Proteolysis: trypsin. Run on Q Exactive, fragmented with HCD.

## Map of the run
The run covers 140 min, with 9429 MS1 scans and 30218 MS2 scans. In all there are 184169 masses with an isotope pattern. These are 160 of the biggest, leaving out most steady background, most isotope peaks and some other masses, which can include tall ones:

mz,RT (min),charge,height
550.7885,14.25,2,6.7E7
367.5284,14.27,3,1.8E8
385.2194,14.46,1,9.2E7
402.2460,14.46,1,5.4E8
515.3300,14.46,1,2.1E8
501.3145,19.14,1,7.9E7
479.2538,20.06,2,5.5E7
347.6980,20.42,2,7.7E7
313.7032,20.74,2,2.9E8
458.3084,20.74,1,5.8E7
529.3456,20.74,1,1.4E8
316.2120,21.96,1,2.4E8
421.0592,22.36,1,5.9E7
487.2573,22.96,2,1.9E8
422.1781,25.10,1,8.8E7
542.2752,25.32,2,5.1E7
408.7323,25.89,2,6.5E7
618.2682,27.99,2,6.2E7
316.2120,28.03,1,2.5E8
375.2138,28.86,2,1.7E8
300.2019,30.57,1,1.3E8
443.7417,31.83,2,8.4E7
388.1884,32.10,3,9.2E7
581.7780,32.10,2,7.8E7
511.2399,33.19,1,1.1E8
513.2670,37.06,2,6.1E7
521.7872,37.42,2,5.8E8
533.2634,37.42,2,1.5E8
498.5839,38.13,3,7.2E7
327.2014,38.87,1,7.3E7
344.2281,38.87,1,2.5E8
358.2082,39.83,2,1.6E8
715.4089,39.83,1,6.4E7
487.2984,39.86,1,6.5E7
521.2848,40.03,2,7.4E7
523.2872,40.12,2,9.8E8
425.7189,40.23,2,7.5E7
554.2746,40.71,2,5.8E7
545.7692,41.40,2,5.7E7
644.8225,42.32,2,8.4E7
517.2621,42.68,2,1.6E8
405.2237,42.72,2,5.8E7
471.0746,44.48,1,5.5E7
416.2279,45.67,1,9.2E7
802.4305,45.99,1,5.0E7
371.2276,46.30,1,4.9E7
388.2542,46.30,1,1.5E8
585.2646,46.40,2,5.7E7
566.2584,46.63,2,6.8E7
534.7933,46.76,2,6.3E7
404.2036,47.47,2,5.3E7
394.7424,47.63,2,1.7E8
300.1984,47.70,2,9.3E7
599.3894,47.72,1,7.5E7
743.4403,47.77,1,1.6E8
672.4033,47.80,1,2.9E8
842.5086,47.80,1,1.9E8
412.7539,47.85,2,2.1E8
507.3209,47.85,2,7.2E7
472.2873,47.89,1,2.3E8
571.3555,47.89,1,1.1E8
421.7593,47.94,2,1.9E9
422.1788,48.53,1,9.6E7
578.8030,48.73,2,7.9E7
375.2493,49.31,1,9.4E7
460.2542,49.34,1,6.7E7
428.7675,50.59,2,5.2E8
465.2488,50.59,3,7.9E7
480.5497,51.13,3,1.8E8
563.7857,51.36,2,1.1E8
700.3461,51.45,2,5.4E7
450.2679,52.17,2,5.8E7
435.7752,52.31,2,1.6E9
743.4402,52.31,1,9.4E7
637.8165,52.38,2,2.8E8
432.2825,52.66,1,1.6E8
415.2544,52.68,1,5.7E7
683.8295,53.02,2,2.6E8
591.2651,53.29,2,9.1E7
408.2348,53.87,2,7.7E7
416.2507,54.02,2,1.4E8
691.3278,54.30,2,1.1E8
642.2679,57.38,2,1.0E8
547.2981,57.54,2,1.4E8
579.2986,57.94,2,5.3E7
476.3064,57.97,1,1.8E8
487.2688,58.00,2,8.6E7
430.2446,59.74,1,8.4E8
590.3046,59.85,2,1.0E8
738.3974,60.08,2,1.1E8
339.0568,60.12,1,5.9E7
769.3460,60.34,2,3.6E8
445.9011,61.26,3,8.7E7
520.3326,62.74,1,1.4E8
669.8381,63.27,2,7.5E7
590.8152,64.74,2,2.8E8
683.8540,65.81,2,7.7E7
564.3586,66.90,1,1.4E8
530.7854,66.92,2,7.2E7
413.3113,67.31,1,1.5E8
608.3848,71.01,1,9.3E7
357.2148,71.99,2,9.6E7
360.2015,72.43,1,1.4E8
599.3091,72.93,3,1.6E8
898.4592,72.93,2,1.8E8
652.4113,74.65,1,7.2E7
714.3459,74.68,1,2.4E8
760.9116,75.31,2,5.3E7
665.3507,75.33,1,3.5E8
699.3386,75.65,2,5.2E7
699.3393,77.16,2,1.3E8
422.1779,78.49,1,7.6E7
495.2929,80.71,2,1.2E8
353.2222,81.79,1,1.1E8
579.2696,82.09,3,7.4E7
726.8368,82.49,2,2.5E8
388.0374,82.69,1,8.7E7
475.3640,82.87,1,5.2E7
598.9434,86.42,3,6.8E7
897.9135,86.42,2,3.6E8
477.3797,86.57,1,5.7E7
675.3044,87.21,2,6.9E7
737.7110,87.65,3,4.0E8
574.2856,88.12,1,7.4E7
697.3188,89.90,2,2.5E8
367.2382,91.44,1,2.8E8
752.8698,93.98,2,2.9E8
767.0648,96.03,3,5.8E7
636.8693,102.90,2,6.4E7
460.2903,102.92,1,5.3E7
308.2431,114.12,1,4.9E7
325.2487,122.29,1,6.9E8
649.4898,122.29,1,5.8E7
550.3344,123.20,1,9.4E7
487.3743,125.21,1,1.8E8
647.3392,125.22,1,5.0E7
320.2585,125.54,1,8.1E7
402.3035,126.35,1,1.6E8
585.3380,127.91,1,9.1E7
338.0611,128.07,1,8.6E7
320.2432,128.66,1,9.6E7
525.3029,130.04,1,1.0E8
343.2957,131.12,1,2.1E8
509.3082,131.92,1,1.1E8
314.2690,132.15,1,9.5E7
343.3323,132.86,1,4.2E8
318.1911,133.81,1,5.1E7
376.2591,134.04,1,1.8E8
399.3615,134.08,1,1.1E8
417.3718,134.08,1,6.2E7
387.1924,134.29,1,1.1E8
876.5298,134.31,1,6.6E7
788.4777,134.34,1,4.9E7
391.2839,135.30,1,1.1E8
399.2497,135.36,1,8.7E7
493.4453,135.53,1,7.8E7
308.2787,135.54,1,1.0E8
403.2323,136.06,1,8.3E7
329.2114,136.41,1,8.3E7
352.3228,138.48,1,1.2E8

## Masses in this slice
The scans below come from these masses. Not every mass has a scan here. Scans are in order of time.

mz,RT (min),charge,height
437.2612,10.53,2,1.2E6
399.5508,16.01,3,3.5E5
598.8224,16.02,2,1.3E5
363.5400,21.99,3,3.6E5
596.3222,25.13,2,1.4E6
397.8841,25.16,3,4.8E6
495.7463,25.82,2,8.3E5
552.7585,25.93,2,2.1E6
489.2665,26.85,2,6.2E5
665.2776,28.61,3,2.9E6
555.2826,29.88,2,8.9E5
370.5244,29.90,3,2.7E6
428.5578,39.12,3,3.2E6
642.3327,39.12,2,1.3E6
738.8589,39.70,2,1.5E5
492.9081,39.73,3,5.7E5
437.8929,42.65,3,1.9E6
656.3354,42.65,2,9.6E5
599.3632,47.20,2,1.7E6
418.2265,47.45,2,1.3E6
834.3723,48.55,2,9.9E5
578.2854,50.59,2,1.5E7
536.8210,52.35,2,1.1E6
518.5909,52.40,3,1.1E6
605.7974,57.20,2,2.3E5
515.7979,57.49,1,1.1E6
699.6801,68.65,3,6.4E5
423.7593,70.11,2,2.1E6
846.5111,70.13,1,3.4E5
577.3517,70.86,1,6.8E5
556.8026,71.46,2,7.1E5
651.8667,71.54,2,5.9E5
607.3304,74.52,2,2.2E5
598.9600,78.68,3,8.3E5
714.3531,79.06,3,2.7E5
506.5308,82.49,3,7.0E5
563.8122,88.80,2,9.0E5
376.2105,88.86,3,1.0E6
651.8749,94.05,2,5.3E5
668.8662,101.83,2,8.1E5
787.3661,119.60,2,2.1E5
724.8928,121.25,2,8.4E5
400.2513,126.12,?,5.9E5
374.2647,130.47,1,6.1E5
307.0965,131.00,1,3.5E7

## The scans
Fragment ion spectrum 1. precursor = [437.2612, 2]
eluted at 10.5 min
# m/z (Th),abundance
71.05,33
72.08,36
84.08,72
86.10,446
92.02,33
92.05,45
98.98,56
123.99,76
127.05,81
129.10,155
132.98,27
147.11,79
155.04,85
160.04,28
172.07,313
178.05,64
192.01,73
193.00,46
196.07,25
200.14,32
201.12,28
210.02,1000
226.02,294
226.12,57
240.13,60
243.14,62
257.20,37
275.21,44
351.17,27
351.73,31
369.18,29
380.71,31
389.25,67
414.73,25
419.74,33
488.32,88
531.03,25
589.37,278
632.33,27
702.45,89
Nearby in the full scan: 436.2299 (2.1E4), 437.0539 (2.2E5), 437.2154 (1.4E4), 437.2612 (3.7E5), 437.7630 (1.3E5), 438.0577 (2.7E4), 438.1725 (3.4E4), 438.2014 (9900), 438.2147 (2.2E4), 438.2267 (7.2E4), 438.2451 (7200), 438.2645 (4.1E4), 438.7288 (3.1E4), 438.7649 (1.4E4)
Ion assignments:
147.11	y1
275.21	y2
389.25	y3
488.32	y4
589.37	y5
702.45	y6
351.73	y6(2+)
172.07	b2
129.10	y1-H2O
257.20	y2-H2O
155.04	b2-NH3
369.18	b4-NH3
72.08	imm. V
84.08	imm. K-NH3
86.10	imm. L/I
Top candidate: GNITVNKK
Match confidence: 99%

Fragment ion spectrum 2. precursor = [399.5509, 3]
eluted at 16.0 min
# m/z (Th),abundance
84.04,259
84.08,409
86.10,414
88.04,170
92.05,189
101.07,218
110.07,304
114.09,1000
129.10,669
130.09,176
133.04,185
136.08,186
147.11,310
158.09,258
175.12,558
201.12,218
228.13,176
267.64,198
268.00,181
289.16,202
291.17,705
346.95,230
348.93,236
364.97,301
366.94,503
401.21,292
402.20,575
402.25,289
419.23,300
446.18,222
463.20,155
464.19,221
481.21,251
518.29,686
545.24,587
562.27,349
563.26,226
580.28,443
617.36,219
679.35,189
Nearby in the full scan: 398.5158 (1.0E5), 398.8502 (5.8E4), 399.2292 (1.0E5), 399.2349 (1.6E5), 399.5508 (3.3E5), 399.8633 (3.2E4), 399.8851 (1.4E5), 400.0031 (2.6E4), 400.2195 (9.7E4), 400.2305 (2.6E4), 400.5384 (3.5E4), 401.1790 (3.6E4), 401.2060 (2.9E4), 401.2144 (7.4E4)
Ion assignments:
147.11	y1
291.17	y3
419.23	y4
518.29	y5
617.36	y6
481.21	b5
580.28	b6
679.35	b7
129.10	y1-H2O
130.09	y1-NH3
401.21	y4-H2O
402.20	y4-NH3
463.20	b5-H2O
464.19	b5-NH3
562.27	b6-H2O
563.26	b6-NH3
101.07	a1
228.13	internal VQ
84.04	imm. Q-NH3
84.08	imm. K-NH3
110.07	imm. H
Top candidate: QAHGSVVVQSGK
Match confidence: 99%

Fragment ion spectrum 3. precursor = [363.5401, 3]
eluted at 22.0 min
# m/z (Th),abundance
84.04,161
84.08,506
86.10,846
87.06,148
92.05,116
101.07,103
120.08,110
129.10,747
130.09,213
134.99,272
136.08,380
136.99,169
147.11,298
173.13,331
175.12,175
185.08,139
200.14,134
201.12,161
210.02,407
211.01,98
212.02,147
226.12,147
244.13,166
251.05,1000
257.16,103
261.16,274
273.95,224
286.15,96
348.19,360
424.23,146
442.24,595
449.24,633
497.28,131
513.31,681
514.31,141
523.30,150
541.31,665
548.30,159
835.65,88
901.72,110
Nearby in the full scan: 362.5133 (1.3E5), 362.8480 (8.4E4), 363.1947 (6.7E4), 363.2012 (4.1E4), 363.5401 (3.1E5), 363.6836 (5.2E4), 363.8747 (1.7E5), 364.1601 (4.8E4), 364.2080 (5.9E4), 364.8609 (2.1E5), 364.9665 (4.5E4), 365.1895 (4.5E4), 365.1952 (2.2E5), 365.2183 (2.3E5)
Ion assignments:
147.11	y1
261.16	y2
348.19	y3
449.24	y4
548.30	y5
286.15	b2
442.24	b4
541.31	b5
129.10	y1-H2O
130.09	y1-NH3
244.13	y2-NH3
424.23	b4-H2O
523.30	b5-H2O
513.31	a5
84.04	imm. E-H2O
84.08	imm. K-NH3
87.06	imm. N
Top candidate: ERVGVVTSNK
Match confidence: 99%

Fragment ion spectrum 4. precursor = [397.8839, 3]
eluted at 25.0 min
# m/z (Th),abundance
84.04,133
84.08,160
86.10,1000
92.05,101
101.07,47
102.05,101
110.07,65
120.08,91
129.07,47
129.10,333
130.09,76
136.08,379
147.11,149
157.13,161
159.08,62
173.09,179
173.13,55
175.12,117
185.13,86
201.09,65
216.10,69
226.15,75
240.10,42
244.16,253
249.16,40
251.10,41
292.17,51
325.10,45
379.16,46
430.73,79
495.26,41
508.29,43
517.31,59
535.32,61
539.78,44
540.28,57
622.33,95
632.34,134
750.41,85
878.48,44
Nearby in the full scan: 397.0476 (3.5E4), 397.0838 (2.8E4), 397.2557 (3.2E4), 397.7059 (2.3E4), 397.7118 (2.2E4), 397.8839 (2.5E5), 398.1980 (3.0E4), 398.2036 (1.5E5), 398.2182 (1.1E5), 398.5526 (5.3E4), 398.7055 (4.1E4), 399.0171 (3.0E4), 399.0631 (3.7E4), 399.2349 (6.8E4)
Ion assignments:
147.11	y1
244.16	y2
535.32	y4
750.41	y6
878.48	y7
539.78	y9(2+)
185.13	b2
129.10	y1-H2O
130.09	y1-NH3
226.15	y2-H2O
517.31	y4-H2O
632.34	y5-NH3
430.73	y7-H2O(2+)
495.26	y8-H2O(2+)
157.13	a2
173.09	internal AE-CO
201.09	internal AE
216.10	internal TN
292.17	internal YK
379.16	internal TNY
84.04	imm. E-H2O
84.08	imm. K-NH3
86.10	imm. L/I
101.07	imm. Q
102.05	imm. E
136.08	imm. Y
540.28	y9(2+) iso1
Top candidate: IAEQTNYKPK
Match confidence: 99%

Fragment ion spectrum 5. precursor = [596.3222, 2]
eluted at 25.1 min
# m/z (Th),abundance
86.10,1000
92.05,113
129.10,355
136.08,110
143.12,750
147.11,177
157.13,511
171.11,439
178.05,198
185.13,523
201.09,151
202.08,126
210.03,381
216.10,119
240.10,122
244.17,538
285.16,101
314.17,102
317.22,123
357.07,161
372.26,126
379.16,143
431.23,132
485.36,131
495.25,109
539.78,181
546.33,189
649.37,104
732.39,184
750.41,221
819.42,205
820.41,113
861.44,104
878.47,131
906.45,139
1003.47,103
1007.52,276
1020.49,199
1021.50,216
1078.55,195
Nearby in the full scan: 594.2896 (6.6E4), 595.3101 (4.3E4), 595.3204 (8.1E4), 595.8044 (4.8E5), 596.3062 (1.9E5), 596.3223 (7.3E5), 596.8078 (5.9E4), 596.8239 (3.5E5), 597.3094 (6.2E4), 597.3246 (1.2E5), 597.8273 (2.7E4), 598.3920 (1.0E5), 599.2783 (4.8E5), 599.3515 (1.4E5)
The same neutral mass as scan 4, in a different charge state and at about the same time. Recurring here: that scan's b2, y1, y2, y6, y7 and y9(2+).
Ion assignments:
147.11	y1
244.17	y2
372.26	y3
649.37	y5
750.41	y6
878.47	y7
1007.52	y8
1078.55	y9
539.78	y9(2+)
185.13	b2
314.17	b3
129.10	y1-H2O
861.44	y7-NH3
431.23	y7-NH3(2+)
495.25	y8-H2O(2+)
157.13	a2
201.09	internal AE
216.10	internal TN
379.16	internal TNY
86.10	imm. L/I
136.08	imm. Y
Top candidate: IAEQTNYKPK
Match confidence: 99%

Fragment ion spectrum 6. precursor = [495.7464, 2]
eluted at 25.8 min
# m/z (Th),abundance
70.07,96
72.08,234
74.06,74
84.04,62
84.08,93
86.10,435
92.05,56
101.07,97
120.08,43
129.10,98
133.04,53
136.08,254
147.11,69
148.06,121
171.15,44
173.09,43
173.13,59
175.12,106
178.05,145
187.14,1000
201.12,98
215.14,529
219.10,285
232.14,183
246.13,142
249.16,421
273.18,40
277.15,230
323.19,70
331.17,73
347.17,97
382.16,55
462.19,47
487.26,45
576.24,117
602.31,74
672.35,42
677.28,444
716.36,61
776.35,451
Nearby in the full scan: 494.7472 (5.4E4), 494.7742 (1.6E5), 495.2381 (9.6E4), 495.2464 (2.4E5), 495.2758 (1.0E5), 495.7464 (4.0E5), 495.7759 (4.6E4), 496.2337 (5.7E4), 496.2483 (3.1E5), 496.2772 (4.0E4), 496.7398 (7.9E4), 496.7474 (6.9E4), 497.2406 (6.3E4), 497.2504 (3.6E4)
Ion assignments:
175.12	y1
232.14	y2
347.17	y3
462.19	y4
576.24	y5
677.28	y6
776.35	y7
215.14	b2
74.06	a1
187.14	a2
173.13	internal VT-CO
201.12	internal VT
72.08	imm. V
86.10	imm. L/I
Top candidate: TLVTNDDGR
Match confidence: 99%

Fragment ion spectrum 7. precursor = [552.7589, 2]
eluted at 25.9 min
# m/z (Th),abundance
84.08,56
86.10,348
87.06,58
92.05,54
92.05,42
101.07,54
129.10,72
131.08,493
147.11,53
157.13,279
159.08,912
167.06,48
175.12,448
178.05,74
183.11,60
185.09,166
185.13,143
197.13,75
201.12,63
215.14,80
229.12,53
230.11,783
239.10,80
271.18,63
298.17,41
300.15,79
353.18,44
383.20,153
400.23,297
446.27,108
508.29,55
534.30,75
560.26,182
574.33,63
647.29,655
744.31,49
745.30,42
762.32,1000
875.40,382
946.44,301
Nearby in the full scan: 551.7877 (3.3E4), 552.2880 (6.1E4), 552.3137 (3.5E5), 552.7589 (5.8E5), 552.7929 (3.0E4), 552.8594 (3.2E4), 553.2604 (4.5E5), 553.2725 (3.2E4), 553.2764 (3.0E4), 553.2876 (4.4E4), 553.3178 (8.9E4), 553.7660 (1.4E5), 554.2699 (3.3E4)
Ion assignments:
175.12	y1
400.23	y3
560.26	y4
647.29	y5
762.32	y6
875.40	y7
946.44	y8
159.08	b2
230.11	b3
383.20	y3-NH3
744.31	y6-H2O
745.30	y6-NH3
131.08	a2
157.13	internal AL-CO
185.13	internal AL
201.12	internal LD-CO
229.12	internal LD
300.15	internal ALD
86.10	imm. L/I
101.07	imm. Q
Top candidate: SAALDSC[Carbamidomethyl]PQR
Match confidence: 99%

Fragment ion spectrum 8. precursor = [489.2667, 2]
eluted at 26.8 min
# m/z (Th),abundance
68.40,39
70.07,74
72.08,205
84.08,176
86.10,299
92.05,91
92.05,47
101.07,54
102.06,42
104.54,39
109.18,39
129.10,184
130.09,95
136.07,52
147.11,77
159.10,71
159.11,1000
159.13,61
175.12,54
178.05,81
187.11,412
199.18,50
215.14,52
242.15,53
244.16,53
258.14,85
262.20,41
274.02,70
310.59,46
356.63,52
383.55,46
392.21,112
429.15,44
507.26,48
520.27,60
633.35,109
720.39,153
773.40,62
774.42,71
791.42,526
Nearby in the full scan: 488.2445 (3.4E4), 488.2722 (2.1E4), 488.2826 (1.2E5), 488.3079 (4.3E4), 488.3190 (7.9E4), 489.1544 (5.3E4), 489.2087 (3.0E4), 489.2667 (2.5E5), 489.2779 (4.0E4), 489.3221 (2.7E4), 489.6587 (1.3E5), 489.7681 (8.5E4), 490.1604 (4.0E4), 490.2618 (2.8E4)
Ion assignments:
147.11	y1
392.21	y4
520.27	y5
633.35	y6
720.39	y7
791.42	y8
187.11	b2
258.14	b3
129.10	y1-H2O
130.09	y1-NH3
159.11	a2
242.15	internal IQ
72.08	imm. V
84.08	imm. K-NH3
86.10	imm. L/I
101.07	imm. Q
Top candidate: SVASIQTGSK
Match confidence: 99%

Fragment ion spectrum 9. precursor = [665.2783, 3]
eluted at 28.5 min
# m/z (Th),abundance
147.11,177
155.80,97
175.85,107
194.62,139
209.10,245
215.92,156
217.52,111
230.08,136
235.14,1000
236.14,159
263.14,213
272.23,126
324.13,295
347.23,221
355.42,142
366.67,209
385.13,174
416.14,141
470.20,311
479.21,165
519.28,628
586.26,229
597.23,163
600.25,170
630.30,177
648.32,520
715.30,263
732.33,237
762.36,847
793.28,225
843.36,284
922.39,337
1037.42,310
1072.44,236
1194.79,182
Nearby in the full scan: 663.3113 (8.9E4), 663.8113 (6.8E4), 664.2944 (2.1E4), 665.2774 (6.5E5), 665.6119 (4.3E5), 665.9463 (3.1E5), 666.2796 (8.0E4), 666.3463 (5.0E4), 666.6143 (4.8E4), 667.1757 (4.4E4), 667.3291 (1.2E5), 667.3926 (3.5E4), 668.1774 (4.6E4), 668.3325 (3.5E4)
Ion assignments:
147.11	y1
347.23	y3
519.28	y5
648.32	y6
762.36	y7
922.39	y8
1037.42	y9
263.14	b2
586.26	b5
843.36	b7
479.21	b8(2+)
1072.44	b9
630.30	y6-H2O
470.20	b8-H2O(2+)
235.14	a2
209.10	internal AH
230.08	internal ND
324.13	internal AHD
416.14	internal NEGD
Top candidate: YVAHDE[Methyl]NNDC[Carbamidomethyl]NEGDTVK
Match confidence: 55%
Close rivals: YVAHD[Methyl]ENNDC[Carbamidomethyl]NEGDTVK (10%); something unlisted (35%)
Localization is not certain.

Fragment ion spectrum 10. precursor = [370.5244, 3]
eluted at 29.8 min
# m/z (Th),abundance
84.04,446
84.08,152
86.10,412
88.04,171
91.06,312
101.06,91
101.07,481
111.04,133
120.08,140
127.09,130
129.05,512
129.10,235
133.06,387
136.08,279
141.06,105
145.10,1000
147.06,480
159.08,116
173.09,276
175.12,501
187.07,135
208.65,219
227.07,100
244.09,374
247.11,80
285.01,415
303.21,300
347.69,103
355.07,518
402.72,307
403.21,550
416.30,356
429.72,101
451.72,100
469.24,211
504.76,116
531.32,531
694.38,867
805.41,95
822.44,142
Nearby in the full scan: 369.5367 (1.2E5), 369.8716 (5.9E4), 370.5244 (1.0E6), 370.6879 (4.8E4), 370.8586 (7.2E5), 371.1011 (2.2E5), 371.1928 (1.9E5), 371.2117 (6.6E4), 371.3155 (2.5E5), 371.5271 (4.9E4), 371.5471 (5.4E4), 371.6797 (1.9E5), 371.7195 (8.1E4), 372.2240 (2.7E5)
Ion assignments:
303.21	y2
531.32	y4
822.44	y7
469.24	y8(2+)
504.76	y9(2+)
173.09	b2
129.10	y1-H2O
402.72	y7-H2O(2+)
403.21	y7-NH3(2+)
145.10	a2
244.09	internal ADG
84.08	imm. K-NH3
86.10	imm. L/I
88.04	imm. D
120.08	imm. F
Top candidate: TADGFSLDRK
Match confidence: 98%

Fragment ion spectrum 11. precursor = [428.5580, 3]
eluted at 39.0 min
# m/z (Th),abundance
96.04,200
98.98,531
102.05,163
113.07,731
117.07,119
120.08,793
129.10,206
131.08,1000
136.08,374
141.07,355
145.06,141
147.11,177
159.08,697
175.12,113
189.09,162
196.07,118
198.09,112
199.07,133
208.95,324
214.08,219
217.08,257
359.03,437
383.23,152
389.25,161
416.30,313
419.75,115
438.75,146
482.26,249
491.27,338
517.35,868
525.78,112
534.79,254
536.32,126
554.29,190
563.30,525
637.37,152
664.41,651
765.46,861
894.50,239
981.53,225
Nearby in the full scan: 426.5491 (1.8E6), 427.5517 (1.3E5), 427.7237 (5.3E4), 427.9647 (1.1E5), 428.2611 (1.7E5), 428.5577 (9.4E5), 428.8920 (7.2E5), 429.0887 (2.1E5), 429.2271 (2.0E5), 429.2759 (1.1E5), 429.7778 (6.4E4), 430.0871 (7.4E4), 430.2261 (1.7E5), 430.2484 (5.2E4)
Ion assignments:
147.11	y1
416.30	y3
517.35	y4
664.41	y5
765.46	y6
383.23	y6(2+)
894.50	y7
981.53	y8
491.27	y8(2+)
534.79	y9(2+)
563.30	y10(2+)
159.08	b2
129.10	y1-H2O
438.75	y7-H2O(2+)
482.26	y8-H2O(2+)
525.78	y9-H2O(2+)
554.29	y10-H2O(2+)
141.07	b2-H2O
198.09	b3-H2O
131.08	a2
117.07	internal GS-CO
145.06	internal GS
189.09	internal SQ[Deamidated]-CO
199.07	internal SQ[Deamidated]-H2O
217.08	internal SQ[Deamidated]
120.08	imm. F
Top candidate: GTGSSQ[Deamidated]TFTIRK
Match confidence: 99%

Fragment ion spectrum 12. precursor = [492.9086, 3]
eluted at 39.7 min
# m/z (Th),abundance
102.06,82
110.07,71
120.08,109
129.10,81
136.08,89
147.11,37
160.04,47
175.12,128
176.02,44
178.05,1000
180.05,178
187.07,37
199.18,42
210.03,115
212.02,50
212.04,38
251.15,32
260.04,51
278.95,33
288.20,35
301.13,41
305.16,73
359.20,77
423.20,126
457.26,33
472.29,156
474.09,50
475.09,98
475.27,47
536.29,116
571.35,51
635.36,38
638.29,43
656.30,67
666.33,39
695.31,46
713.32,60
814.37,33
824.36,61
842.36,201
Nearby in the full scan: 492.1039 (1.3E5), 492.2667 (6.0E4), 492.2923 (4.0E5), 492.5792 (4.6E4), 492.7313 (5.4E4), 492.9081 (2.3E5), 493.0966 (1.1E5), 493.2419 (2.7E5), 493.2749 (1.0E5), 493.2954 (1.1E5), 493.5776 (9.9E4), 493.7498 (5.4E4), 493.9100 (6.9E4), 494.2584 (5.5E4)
Ion assignments:
175.12	y1
423.20	y3
536.29	y4
635.36	y5
656.30	b6
713.32	b7
842.36	b8
359.20	y3-CH4SO
472.29	y4-CH4SO
571.35	y5-CH4SO
638.29	b6-H2O
695.31	b7-H2O
824.36	b8-H2O
102.06	a1
814.37	a8
Top candidate: EARPSDGEVLTM[Oxidation]R
Match confidence: 99%

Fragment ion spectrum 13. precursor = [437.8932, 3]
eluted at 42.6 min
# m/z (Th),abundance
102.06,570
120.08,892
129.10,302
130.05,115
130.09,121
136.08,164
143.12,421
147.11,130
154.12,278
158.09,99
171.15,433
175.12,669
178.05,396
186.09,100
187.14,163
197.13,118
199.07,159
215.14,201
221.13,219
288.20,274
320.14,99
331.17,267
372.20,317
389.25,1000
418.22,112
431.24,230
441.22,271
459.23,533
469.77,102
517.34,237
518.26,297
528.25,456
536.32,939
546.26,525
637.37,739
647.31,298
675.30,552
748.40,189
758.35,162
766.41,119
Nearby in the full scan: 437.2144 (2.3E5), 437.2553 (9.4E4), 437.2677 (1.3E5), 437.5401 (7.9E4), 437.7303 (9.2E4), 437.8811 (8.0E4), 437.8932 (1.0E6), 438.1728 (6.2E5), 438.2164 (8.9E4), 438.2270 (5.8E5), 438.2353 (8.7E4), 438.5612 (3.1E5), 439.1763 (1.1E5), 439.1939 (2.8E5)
Ion assignments:
175.12	y1
288.20	y2
389.25	y3
536.32	y4
637.37	y5
766.41	y6
158.09	b3(2+)
372.20	b4
459.23	b5
546.26	b6
675.30	b7
748.40	y6-H2O
418.22	y7-H2O(2+)
441.22	b5-H2O
528.25	b6-H2O
758.35	b8-H2O
431.24	a5
647.31	a7
187.14	internal TI-CO
197.13	internal TI-H2O
215.14	internal TI
120.08	imm. F
Top candidate: RGTGSSQ[Deamidated]TFTIR
Match confidence: 99%

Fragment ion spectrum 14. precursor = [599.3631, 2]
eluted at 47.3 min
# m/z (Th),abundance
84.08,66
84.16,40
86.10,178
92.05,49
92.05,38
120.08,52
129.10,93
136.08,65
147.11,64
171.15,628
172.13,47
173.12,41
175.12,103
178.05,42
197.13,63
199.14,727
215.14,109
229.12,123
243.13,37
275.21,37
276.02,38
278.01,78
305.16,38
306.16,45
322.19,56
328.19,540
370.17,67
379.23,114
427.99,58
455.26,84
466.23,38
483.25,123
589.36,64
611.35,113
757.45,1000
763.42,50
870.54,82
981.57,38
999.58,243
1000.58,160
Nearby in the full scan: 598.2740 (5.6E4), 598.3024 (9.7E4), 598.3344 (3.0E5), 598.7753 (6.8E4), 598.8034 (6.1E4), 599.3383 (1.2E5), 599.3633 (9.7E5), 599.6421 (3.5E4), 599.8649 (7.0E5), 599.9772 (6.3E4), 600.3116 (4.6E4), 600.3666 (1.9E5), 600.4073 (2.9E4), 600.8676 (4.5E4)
Ion assignments:
147.11	y1
589.36	y5
757.45	y7
379.23	y7(2+)
870.54	y8
999.58	y9
199.14	b2
328.19	b3
129.10	y1-H2O
981.57	y9-H2O
171.15	a2
215.14	internal EI-CO
229.12	internal VE
243.13	internal EI
370.17	internal PASN
611.35	internal PASNVK[Methyl]
84.08	imm. K-NH3
86.10	imm. L/I
Top candidate: VVEIPASNVK[Methyl]K
Match confidence: 40%
Close rivals: something unlisted (60%)

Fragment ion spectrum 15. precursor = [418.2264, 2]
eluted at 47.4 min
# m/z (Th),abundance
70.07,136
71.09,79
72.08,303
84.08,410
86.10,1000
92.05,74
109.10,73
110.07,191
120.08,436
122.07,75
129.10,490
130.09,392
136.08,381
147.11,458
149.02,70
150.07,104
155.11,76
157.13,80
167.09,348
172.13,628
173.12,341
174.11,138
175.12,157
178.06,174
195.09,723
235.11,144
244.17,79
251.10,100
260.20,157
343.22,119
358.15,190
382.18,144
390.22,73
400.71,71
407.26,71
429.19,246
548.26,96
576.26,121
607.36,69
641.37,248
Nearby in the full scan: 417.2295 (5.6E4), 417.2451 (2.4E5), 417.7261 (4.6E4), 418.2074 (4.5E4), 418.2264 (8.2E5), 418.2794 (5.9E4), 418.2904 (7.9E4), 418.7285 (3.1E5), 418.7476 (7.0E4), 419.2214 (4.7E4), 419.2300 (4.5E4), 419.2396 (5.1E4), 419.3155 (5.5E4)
Ion assignments:
147.11	y1
260.20	y2
407.26	y3
641.37	y5
195.09	b2
358.15	b3
429.19	b4
576.26	b5
129.10	y1-H2O
130.09	y1-NH3
167.09	a2
548.26	a5
235.11	internal YA
382.18	internal YAF
84.08	imm. K-NH3
86.10	imm. L/I
110.07	imm. H
120.08	imm. F
136.08	imm. Y
Top candidate: GHYAFLK
Match confidence: 98%

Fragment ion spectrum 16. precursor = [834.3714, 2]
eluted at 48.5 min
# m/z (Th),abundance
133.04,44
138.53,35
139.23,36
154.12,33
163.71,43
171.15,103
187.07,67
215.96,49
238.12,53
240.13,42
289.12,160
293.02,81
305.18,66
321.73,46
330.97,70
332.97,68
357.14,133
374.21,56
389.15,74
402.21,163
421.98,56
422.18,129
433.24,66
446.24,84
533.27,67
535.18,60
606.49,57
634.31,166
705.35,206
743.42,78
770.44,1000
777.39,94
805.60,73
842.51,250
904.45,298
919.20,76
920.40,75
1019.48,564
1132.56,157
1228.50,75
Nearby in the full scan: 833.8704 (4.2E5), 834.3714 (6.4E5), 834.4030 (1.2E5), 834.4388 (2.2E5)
Ion assignments:
446.24	y4
533.27	y5
634.31	y6
705.35	y7
904.45	y10
1019.48	y11
1132.56	y12
187.07	b2
535.18	b5
357.14	b4-H2O
389.15	internal C[Carbamidomethyl]ID
133.04	imm. C(cam)
Top candidate: ADSTC[Carbamidomethyl]IDAGAATSAAER selected as M+1
Match confidence: 99%

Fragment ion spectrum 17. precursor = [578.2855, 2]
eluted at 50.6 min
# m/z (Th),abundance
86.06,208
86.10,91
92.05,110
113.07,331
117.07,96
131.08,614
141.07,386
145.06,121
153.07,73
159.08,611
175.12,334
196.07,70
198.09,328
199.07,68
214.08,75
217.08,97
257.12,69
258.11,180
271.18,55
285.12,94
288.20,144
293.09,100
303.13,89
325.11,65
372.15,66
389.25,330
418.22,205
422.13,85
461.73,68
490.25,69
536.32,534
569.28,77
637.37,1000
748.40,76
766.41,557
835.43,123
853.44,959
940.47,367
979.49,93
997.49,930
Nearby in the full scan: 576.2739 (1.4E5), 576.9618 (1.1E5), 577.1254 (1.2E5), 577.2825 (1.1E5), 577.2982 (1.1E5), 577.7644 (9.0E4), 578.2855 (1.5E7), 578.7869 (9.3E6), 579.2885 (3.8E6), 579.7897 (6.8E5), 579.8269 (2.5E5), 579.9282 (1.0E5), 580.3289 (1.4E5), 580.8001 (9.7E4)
Against scan 11, this peptide measures about 128.10 Da lighter. Shared peaks include that scan's b2. Moved by the same mass: that scan's y3 to 288.20 (y2 here), y4 to 389.25 (y3 here), y5 to 536.32 (y4 here), y6 to 637.37 (y5 here), y7 to 766.41 (y6 here).
Ion assignments:
175.12	y1
288.20	y2
389.25	y3
536.32	y4
637.37	y5
766.41	y6
853.44	y7
940.47	y8
997.49	y9
159.08	b2
303.13	b4
271.18	y2-NH3
748.40	y6-H2O
835.43	y7-H2O
418.22	y7-H2O(2+)
461.73	y8-H2O(2+)
979.49	y9-H2O
490.25	y9-H2O(2+)
141.07	b2-H2O
198.09	b3-H2O
285.12	b4-H2O
372.15	b5-H2O
131.08	a2
569.28	precursor-H2O(2+)
117.07	internal GS-CO
145.06	internal GS
199.07	internal SQ[Deamidated]-H2O
217.08	internal SQ[Deamidated]
86.10	imm. L/I
Top candidate: GTGSSQ[Deamidated]TFTIR
Match confidence: 99%

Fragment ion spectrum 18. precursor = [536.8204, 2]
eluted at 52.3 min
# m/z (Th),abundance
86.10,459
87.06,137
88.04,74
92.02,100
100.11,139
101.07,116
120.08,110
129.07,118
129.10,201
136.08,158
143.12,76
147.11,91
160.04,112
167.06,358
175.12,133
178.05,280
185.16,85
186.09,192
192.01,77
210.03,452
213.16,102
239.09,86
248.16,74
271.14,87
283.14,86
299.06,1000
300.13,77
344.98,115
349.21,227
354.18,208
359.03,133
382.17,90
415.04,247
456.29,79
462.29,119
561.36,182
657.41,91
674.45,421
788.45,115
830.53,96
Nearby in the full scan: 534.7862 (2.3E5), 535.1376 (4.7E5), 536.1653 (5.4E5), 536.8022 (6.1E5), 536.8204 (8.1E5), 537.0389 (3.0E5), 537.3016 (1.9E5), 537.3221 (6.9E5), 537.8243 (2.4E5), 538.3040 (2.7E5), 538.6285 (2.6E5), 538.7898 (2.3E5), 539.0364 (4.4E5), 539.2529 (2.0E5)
Ion assignments:
147.11	y1
248.16	y2
349.21	y3
462.29	y4
674.45	y6
830.53	y8
129.07	b2
300.13	b4
129.10	y1-H2O
382.17	b5-NH3
101.07	a2
271.14	internal NGV
86.10	imm. L/I
87.06	imm. N
Top candidate: GANGVVLITTK
Match confidence: 50%
Close rivals: GANGVVIITTK (50%)
Leucine and isoleucine cannot be told apart here.

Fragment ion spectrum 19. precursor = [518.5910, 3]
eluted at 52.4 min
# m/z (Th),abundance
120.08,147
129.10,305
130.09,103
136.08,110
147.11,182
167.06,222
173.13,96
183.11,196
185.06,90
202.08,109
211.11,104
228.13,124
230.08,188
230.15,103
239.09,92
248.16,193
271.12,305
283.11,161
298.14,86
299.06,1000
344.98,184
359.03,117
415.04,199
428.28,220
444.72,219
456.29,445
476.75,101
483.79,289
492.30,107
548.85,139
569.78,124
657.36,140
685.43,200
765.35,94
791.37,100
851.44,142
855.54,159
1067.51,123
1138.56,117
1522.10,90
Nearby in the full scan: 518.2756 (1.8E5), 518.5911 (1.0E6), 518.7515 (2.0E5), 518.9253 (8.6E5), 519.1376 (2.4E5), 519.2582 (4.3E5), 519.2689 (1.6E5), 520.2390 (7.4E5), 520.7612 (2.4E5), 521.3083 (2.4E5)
Ion assignments:
147.11	y1
248.16	y2
657.36	y5
851.44	y7
476.75	y8(2+)
1067.51	y9
1138.56	y10
569.78	y10(2+)
228.13	b2
129.10	y1-H2O
130.09	y1-NH3
230.15	y2-H2O
211.11	b2-NH3
298.14	b3-NH3
120.08	imm. F
136.08	imm. Y
Top candidate: LNSTADTGHFYVTK
Match confidence: 99%

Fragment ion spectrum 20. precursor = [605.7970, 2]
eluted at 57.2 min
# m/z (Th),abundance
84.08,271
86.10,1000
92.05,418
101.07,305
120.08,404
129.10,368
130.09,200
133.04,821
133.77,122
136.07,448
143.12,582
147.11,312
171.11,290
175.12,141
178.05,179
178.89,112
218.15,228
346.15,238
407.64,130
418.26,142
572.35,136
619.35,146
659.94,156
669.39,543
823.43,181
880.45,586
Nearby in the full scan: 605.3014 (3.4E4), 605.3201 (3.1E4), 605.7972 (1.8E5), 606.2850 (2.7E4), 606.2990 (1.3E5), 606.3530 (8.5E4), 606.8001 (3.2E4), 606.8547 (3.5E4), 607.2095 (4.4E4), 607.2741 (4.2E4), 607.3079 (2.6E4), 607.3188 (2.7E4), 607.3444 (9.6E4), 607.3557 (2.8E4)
Ion assignments:
147.11	y1
218.15	y2
418.26	y4
619.35	y6
823.43	y8
880.45	y9
171.11	b2
129.10	y1-H2O
130.09	y1-NH3
143.12	a2
84.08	imm. K-NH3
86.10	imm. L/I
120.08	imm. F
133.04	imm. C(cam)
Top candidate: GLC[Carbamidomethyl]GGFNSSIAK
Match confidence: 99%

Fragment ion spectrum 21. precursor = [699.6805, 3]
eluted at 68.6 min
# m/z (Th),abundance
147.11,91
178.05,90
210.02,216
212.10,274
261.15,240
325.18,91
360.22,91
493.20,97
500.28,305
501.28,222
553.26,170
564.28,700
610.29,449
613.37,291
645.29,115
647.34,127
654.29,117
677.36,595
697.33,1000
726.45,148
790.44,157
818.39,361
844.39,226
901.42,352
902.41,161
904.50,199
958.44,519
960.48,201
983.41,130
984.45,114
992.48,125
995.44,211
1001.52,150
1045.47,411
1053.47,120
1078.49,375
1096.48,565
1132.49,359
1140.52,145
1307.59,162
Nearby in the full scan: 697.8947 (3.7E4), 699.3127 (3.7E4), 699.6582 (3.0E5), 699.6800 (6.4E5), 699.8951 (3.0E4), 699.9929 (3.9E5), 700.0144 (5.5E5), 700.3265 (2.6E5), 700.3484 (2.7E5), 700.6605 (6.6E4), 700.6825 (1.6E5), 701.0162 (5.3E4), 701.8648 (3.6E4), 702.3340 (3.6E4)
Ion assignments:
147.11	y1
261.15	y2
360.22	y3
564.28	y5
677.36	y6
790.44	y7
904.50	y8
501.28	y9(2+)
992.48	y18(2+)
995.44	b9
1096.48	b10
1307.59	b12
654.29	b12(2+)
500.28	y5-CH4SO
613.37	y6-CH4SO
726.45	y7-CH4SO
960.48	y18-CH4SO(2+)
1078.49	b10-H2O
645.29	b12-H2O(2+)
325.18	internal PNI
Top candidate: IGQTVEHDDTPNILGM[Oxidation]VNK
Match confidence: 99%

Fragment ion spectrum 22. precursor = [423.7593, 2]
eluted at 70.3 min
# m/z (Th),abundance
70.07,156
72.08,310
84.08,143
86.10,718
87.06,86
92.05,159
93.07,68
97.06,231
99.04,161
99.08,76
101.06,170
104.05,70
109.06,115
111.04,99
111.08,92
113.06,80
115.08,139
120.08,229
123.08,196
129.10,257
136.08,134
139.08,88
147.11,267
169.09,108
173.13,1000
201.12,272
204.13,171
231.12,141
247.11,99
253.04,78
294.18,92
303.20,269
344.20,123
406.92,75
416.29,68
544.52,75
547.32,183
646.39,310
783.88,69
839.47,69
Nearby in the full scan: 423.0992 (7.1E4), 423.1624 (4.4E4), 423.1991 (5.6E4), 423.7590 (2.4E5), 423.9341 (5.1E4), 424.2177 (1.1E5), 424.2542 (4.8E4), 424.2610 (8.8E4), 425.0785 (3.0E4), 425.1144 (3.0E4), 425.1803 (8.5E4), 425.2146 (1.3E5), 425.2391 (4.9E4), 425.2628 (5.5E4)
Ion assignments:
147.11	y1
204.13	y2
303.20	y3
416.29	y4
547.32	y5
646.39	y6
201.12	b2
129.10	y1-H2O
173.13	a2
231.12	internal VM
344.20	internal LVM
72.08	imm. V
84.08	imm. K-NH3
86.10	imm. L/I
104.05	imm. M
Top candidate: SLVMLVGK
Match confidence: 99%

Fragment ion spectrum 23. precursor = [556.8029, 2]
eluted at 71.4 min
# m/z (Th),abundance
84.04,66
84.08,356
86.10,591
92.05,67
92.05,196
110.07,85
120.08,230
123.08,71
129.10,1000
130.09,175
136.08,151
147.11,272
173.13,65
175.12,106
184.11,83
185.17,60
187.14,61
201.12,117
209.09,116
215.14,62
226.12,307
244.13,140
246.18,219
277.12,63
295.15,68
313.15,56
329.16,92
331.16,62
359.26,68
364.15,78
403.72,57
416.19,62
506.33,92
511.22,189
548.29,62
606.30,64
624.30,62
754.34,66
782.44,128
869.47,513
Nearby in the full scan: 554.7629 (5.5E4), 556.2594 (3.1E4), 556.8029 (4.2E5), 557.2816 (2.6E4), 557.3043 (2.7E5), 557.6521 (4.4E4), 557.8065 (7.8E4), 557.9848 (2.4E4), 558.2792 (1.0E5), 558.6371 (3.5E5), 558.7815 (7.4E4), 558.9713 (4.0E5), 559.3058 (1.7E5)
Ion assignments: none
Top candidate: not identified

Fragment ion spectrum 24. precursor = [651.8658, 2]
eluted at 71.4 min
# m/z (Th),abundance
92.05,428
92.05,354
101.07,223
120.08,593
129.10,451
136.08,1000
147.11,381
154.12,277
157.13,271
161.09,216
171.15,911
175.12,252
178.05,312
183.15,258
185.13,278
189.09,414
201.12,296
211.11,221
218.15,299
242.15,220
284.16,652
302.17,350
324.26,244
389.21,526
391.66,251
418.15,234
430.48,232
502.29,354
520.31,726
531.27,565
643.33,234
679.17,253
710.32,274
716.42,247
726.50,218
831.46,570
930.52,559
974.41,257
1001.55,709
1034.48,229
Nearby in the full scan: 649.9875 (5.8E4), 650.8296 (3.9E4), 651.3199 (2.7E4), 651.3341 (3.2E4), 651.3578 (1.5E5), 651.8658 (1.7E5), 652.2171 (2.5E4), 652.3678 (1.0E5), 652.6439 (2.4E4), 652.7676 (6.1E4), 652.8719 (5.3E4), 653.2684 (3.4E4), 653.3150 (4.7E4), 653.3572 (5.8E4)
Ion assignments:
147.11	y1
389.21	y3
502.29	y4
716.42	y6
831.46	y7
930.52	y8
1001.55	y9
189.09	b2
302.17	b3
129.10	y1-H2O
284.16	b3-H2O
161.09	a2
101.07	imm. Q
Top candidate: TSIAVDTILNQK
Match confidence: 99%

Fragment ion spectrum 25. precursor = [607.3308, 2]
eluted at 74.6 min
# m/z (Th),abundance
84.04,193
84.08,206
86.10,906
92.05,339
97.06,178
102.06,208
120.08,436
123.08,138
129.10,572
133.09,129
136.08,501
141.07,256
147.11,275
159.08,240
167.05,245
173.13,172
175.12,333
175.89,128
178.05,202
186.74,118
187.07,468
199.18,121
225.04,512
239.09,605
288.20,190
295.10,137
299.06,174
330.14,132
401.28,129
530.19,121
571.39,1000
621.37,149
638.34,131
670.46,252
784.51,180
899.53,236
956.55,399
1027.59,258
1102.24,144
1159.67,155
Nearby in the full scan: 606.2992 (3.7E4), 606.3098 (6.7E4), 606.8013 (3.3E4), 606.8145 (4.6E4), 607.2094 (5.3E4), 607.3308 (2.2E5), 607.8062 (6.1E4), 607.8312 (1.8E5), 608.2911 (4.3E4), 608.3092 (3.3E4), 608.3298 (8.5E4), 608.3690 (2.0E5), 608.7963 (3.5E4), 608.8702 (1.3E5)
Ion assignments:
175.12	y1
288.20	y2
571.39	y5
670.46	y6
784.51	y7
899.53	y8
956.55	y9
1027.59	y10
187.07	b2
159.08	a2
84.04	imm. E-H2O
86.10	imm. L/I
102.06	imm. E
Top candidate: GEAGDNVGILLR
Match confidence: 99%

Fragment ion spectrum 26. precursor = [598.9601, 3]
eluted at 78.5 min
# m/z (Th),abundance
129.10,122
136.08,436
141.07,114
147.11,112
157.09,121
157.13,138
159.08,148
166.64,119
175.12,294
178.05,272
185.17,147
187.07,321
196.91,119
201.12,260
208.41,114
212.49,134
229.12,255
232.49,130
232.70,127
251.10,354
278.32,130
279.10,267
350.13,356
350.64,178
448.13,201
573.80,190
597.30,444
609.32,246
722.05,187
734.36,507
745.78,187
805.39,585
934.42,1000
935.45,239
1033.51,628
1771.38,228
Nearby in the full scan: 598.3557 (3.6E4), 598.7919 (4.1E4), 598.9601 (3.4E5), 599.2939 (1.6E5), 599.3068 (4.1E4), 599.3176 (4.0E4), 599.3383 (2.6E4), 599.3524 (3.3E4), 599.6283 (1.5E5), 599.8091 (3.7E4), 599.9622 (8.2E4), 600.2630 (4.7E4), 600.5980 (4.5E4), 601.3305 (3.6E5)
Ion assignments:
175.12	y1
597.30	y5
734.36	y6
805.39	y7
934.42	y8
1033.51	y9
573.80	y10(2+)
609.32	y11(2+)
187.07	b2
159.08	a2
201.12	internal DI-CO
229.12	internal DI
251.10	internal DY-CO
279.10	internal DY
350.13	internal DYA
136.08	imm. Y
Top candidate: ADIDYALVEAHTTYGR
Match confidence: 99%

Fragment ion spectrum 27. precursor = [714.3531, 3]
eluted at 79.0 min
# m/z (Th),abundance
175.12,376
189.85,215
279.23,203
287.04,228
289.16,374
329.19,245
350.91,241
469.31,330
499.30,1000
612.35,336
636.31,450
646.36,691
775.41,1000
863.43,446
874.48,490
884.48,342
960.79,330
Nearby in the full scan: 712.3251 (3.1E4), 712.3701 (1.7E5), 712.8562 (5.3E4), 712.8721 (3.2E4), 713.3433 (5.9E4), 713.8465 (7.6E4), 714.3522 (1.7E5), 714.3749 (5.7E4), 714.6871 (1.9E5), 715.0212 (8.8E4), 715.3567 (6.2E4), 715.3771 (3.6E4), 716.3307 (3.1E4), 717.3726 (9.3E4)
Ion assignments:
175.12	y1
499.30	y5
646.36	y6
775.41	y7
874.48	y8
636.31	b6
863.43	b8
Top candidate: VHGLDNVQAGEM[Oxidation]VEFPGGIR
Match confidence: 90%

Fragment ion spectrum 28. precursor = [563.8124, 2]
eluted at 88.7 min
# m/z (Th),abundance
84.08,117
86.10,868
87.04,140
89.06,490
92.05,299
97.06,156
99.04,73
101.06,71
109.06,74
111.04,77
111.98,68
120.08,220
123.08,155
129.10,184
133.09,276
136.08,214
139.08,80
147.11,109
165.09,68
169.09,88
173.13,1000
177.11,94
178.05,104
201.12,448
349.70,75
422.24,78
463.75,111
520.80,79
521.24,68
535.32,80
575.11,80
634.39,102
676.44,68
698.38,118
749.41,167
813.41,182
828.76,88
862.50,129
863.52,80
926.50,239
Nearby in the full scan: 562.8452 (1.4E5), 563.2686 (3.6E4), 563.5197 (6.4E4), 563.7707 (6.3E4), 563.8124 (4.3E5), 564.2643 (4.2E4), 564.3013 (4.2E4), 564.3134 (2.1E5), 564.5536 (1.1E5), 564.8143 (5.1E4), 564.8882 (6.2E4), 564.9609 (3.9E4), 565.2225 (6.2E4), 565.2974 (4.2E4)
Ion assignments:
147.11	y1
422.24	y3
535.32	y4
698.38	y5
349.70	y5(2+)
813.41	y6
926.50	y7
463.75	y7(2+)
201.12	b2
129.10	y1-H2O
634.39	y5-CH4SO
862.50	y7-CH4SO
173.13	a2
84.08	imm. K-NH3
86.10	imm. L/I
136.08	imm. Y
Top candidate: SLLDYLM[Oxidation]KK
Match confidence: 99%

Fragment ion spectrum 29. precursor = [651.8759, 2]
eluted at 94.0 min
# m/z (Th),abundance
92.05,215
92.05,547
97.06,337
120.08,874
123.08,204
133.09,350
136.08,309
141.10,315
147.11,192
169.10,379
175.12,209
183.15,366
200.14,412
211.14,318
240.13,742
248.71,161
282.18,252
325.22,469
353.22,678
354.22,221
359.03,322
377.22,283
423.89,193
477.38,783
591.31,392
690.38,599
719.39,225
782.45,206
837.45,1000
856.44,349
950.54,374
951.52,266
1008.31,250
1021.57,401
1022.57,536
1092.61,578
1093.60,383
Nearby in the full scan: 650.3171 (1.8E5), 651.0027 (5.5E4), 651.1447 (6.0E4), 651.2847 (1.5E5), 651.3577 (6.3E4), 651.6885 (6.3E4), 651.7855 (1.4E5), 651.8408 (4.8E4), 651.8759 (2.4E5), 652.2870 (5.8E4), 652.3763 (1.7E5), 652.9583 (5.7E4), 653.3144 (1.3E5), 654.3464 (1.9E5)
Ion assignments:
175.12	y1
377.22	y3
591.31	y5
690.38	y6
837.45	y7
950.54	y8
1021.57	y9
1092.61	y10
211.14	b2
282.18	b3
353.22	b4
183.15	a2
325.22	a4
141.10	internal PA-CO
169.10	internal PA
240.13	internal PAA
120.08	imm. F
Top candidate: LPAALFVVDTTR
Match confidence: 99%

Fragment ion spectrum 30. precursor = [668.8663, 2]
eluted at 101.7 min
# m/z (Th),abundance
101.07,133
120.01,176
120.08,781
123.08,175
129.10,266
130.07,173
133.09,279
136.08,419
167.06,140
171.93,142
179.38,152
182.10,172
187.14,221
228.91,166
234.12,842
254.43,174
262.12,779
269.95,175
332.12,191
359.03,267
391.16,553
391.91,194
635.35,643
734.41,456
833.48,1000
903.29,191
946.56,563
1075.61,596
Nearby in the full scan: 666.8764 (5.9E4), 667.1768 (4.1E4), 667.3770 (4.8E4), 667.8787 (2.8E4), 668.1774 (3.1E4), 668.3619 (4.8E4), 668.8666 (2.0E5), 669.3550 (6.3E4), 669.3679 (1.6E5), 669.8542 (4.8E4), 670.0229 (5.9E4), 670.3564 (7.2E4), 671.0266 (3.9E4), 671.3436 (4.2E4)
Ion assignments:
635.35	y5
734.41	y6
833.48	y7
946.56	y8
1075.61	y9
262.12	b2
391.16	b3
234.12	a2
120.08	imm. F
136.08	imm. Y
Top candidate: NFEIVVPLYSR
Match confidence: 99%

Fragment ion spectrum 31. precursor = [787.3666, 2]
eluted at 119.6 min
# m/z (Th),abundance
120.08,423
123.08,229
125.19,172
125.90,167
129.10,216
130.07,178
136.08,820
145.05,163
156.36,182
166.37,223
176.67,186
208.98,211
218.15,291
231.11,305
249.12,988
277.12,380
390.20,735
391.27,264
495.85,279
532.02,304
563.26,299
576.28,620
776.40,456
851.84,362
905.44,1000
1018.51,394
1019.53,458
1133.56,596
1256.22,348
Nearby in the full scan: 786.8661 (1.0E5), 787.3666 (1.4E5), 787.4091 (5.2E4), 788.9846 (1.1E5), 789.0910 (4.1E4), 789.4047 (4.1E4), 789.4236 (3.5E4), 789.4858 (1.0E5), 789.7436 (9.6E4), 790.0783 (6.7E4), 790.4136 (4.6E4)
Ion assignments:
218.15	y2
390.20	y4
576.28	y5
776.40	y7
905.44	y8
1018.51	y9
1133.56	y10
277.12	b2
129.10	y1-H2O
249.12	a2
120.08	imm. F
136.08	imm. Y
Top candidate: EFYDIESLWGDAK selected as M+1
Match confidence: 99%

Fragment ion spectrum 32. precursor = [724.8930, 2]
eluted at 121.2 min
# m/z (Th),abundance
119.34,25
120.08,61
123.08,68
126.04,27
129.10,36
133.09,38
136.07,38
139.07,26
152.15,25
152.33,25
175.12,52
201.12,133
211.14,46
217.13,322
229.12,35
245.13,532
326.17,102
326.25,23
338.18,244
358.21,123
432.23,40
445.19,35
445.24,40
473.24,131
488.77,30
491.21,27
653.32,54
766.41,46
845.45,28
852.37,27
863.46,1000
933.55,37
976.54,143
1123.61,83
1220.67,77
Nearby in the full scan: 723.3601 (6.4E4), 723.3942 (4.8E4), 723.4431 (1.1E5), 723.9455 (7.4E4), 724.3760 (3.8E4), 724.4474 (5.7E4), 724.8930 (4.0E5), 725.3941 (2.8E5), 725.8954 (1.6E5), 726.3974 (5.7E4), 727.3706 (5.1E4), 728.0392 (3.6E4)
Ion assignments:
175.12	y1
338.18	y2
653.32	y5
766.41	y6
863.46	y7
432.23	y7(2+)
976.54	y8
488.77	y8(2+)
1123.61	y9
1220.67	y10
229.12	b2
326.17	b3
473.24	b4
845.45	y7-H2O
201.12	a2
445.24	a4
211.14	internal LP
217.13	internal PF-CO
245.13	internal PF
358.21	internal LPF
120.08	imm. F
136.07	imm. Y
Top candidate: DLPFLPLTVDYR
Match confidence: 99%

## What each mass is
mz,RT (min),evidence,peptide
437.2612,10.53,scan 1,GNITVNKK
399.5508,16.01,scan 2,QAHGSVVVQSGK
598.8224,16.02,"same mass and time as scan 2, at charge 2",QAHGSVVVQSGK
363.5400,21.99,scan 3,ERVGVVTSNK
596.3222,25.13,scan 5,IAEQTNYKPK
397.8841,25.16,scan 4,IAEQTNYKPK
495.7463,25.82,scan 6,TLVTNDDGR
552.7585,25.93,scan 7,SAALDSC[Carbamidomethyl]PQR
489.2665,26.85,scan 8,SVASIQTGSK
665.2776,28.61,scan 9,YVAHDE[Methyl]NNDC[Carbamidomethyl]NEGDTVK (uncertain)
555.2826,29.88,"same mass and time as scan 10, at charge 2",TADGFSLDRK
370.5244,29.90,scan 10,TADGFSLDRK
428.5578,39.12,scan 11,GTGSSQ[Deamidated]TFTIRK
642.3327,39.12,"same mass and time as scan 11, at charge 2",GTGSSQ[Deamidated]TFTIRK
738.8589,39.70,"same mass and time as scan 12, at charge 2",EARPSDGEVLTM[Oxidation]R
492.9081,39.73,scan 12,EARPSDGEVLTM[Oxidation]R
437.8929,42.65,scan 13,RGTGSSQ[Deamidated]TFTIR
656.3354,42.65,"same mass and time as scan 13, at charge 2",RGTGSSQ[Deamidated]TFTIR
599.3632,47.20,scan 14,VVEIPASNVK[Methyl]K (only a guess)
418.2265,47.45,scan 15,GHYAFLK
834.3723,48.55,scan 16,ADSTC[Carbamidomethyl]IDAGAATSAAER selected as M+1
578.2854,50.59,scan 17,GTGSSQ[Deamidated]TFTIR
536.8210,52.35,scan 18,GANGVVLITTK (I or L uncertain)
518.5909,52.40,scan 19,LNSTADTGHFYVTK
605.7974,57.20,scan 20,GLC[Carbamidomethyl]GGFNSSIAK
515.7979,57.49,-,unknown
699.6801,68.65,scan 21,IGQTVEHDDTPNILGM[Oxidation]VNK
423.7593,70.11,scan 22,SLVMLVGK
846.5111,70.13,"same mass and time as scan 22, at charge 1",SLVMLVGK
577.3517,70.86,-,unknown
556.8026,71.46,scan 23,unknown
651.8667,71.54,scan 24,TSIAVDTILNQK
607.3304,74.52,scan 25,GEAGDNVGILLR
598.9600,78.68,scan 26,ADIDYALVEAHTTYGR
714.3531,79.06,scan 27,VHGLDNVQAGEM[Oxidation]VEFPGGIR
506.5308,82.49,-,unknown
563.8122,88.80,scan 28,SLLDYLM[Oxidation]KK
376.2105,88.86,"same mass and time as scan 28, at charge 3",SLLDYLM[Oxidation]KK
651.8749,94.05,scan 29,LPAALFVVDTTR
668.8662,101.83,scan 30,NFEIVVPLYSR
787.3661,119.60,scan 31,EFYDIESLWGDAK selected as M+1
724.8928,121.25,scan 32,DLPFLPLTVDYR
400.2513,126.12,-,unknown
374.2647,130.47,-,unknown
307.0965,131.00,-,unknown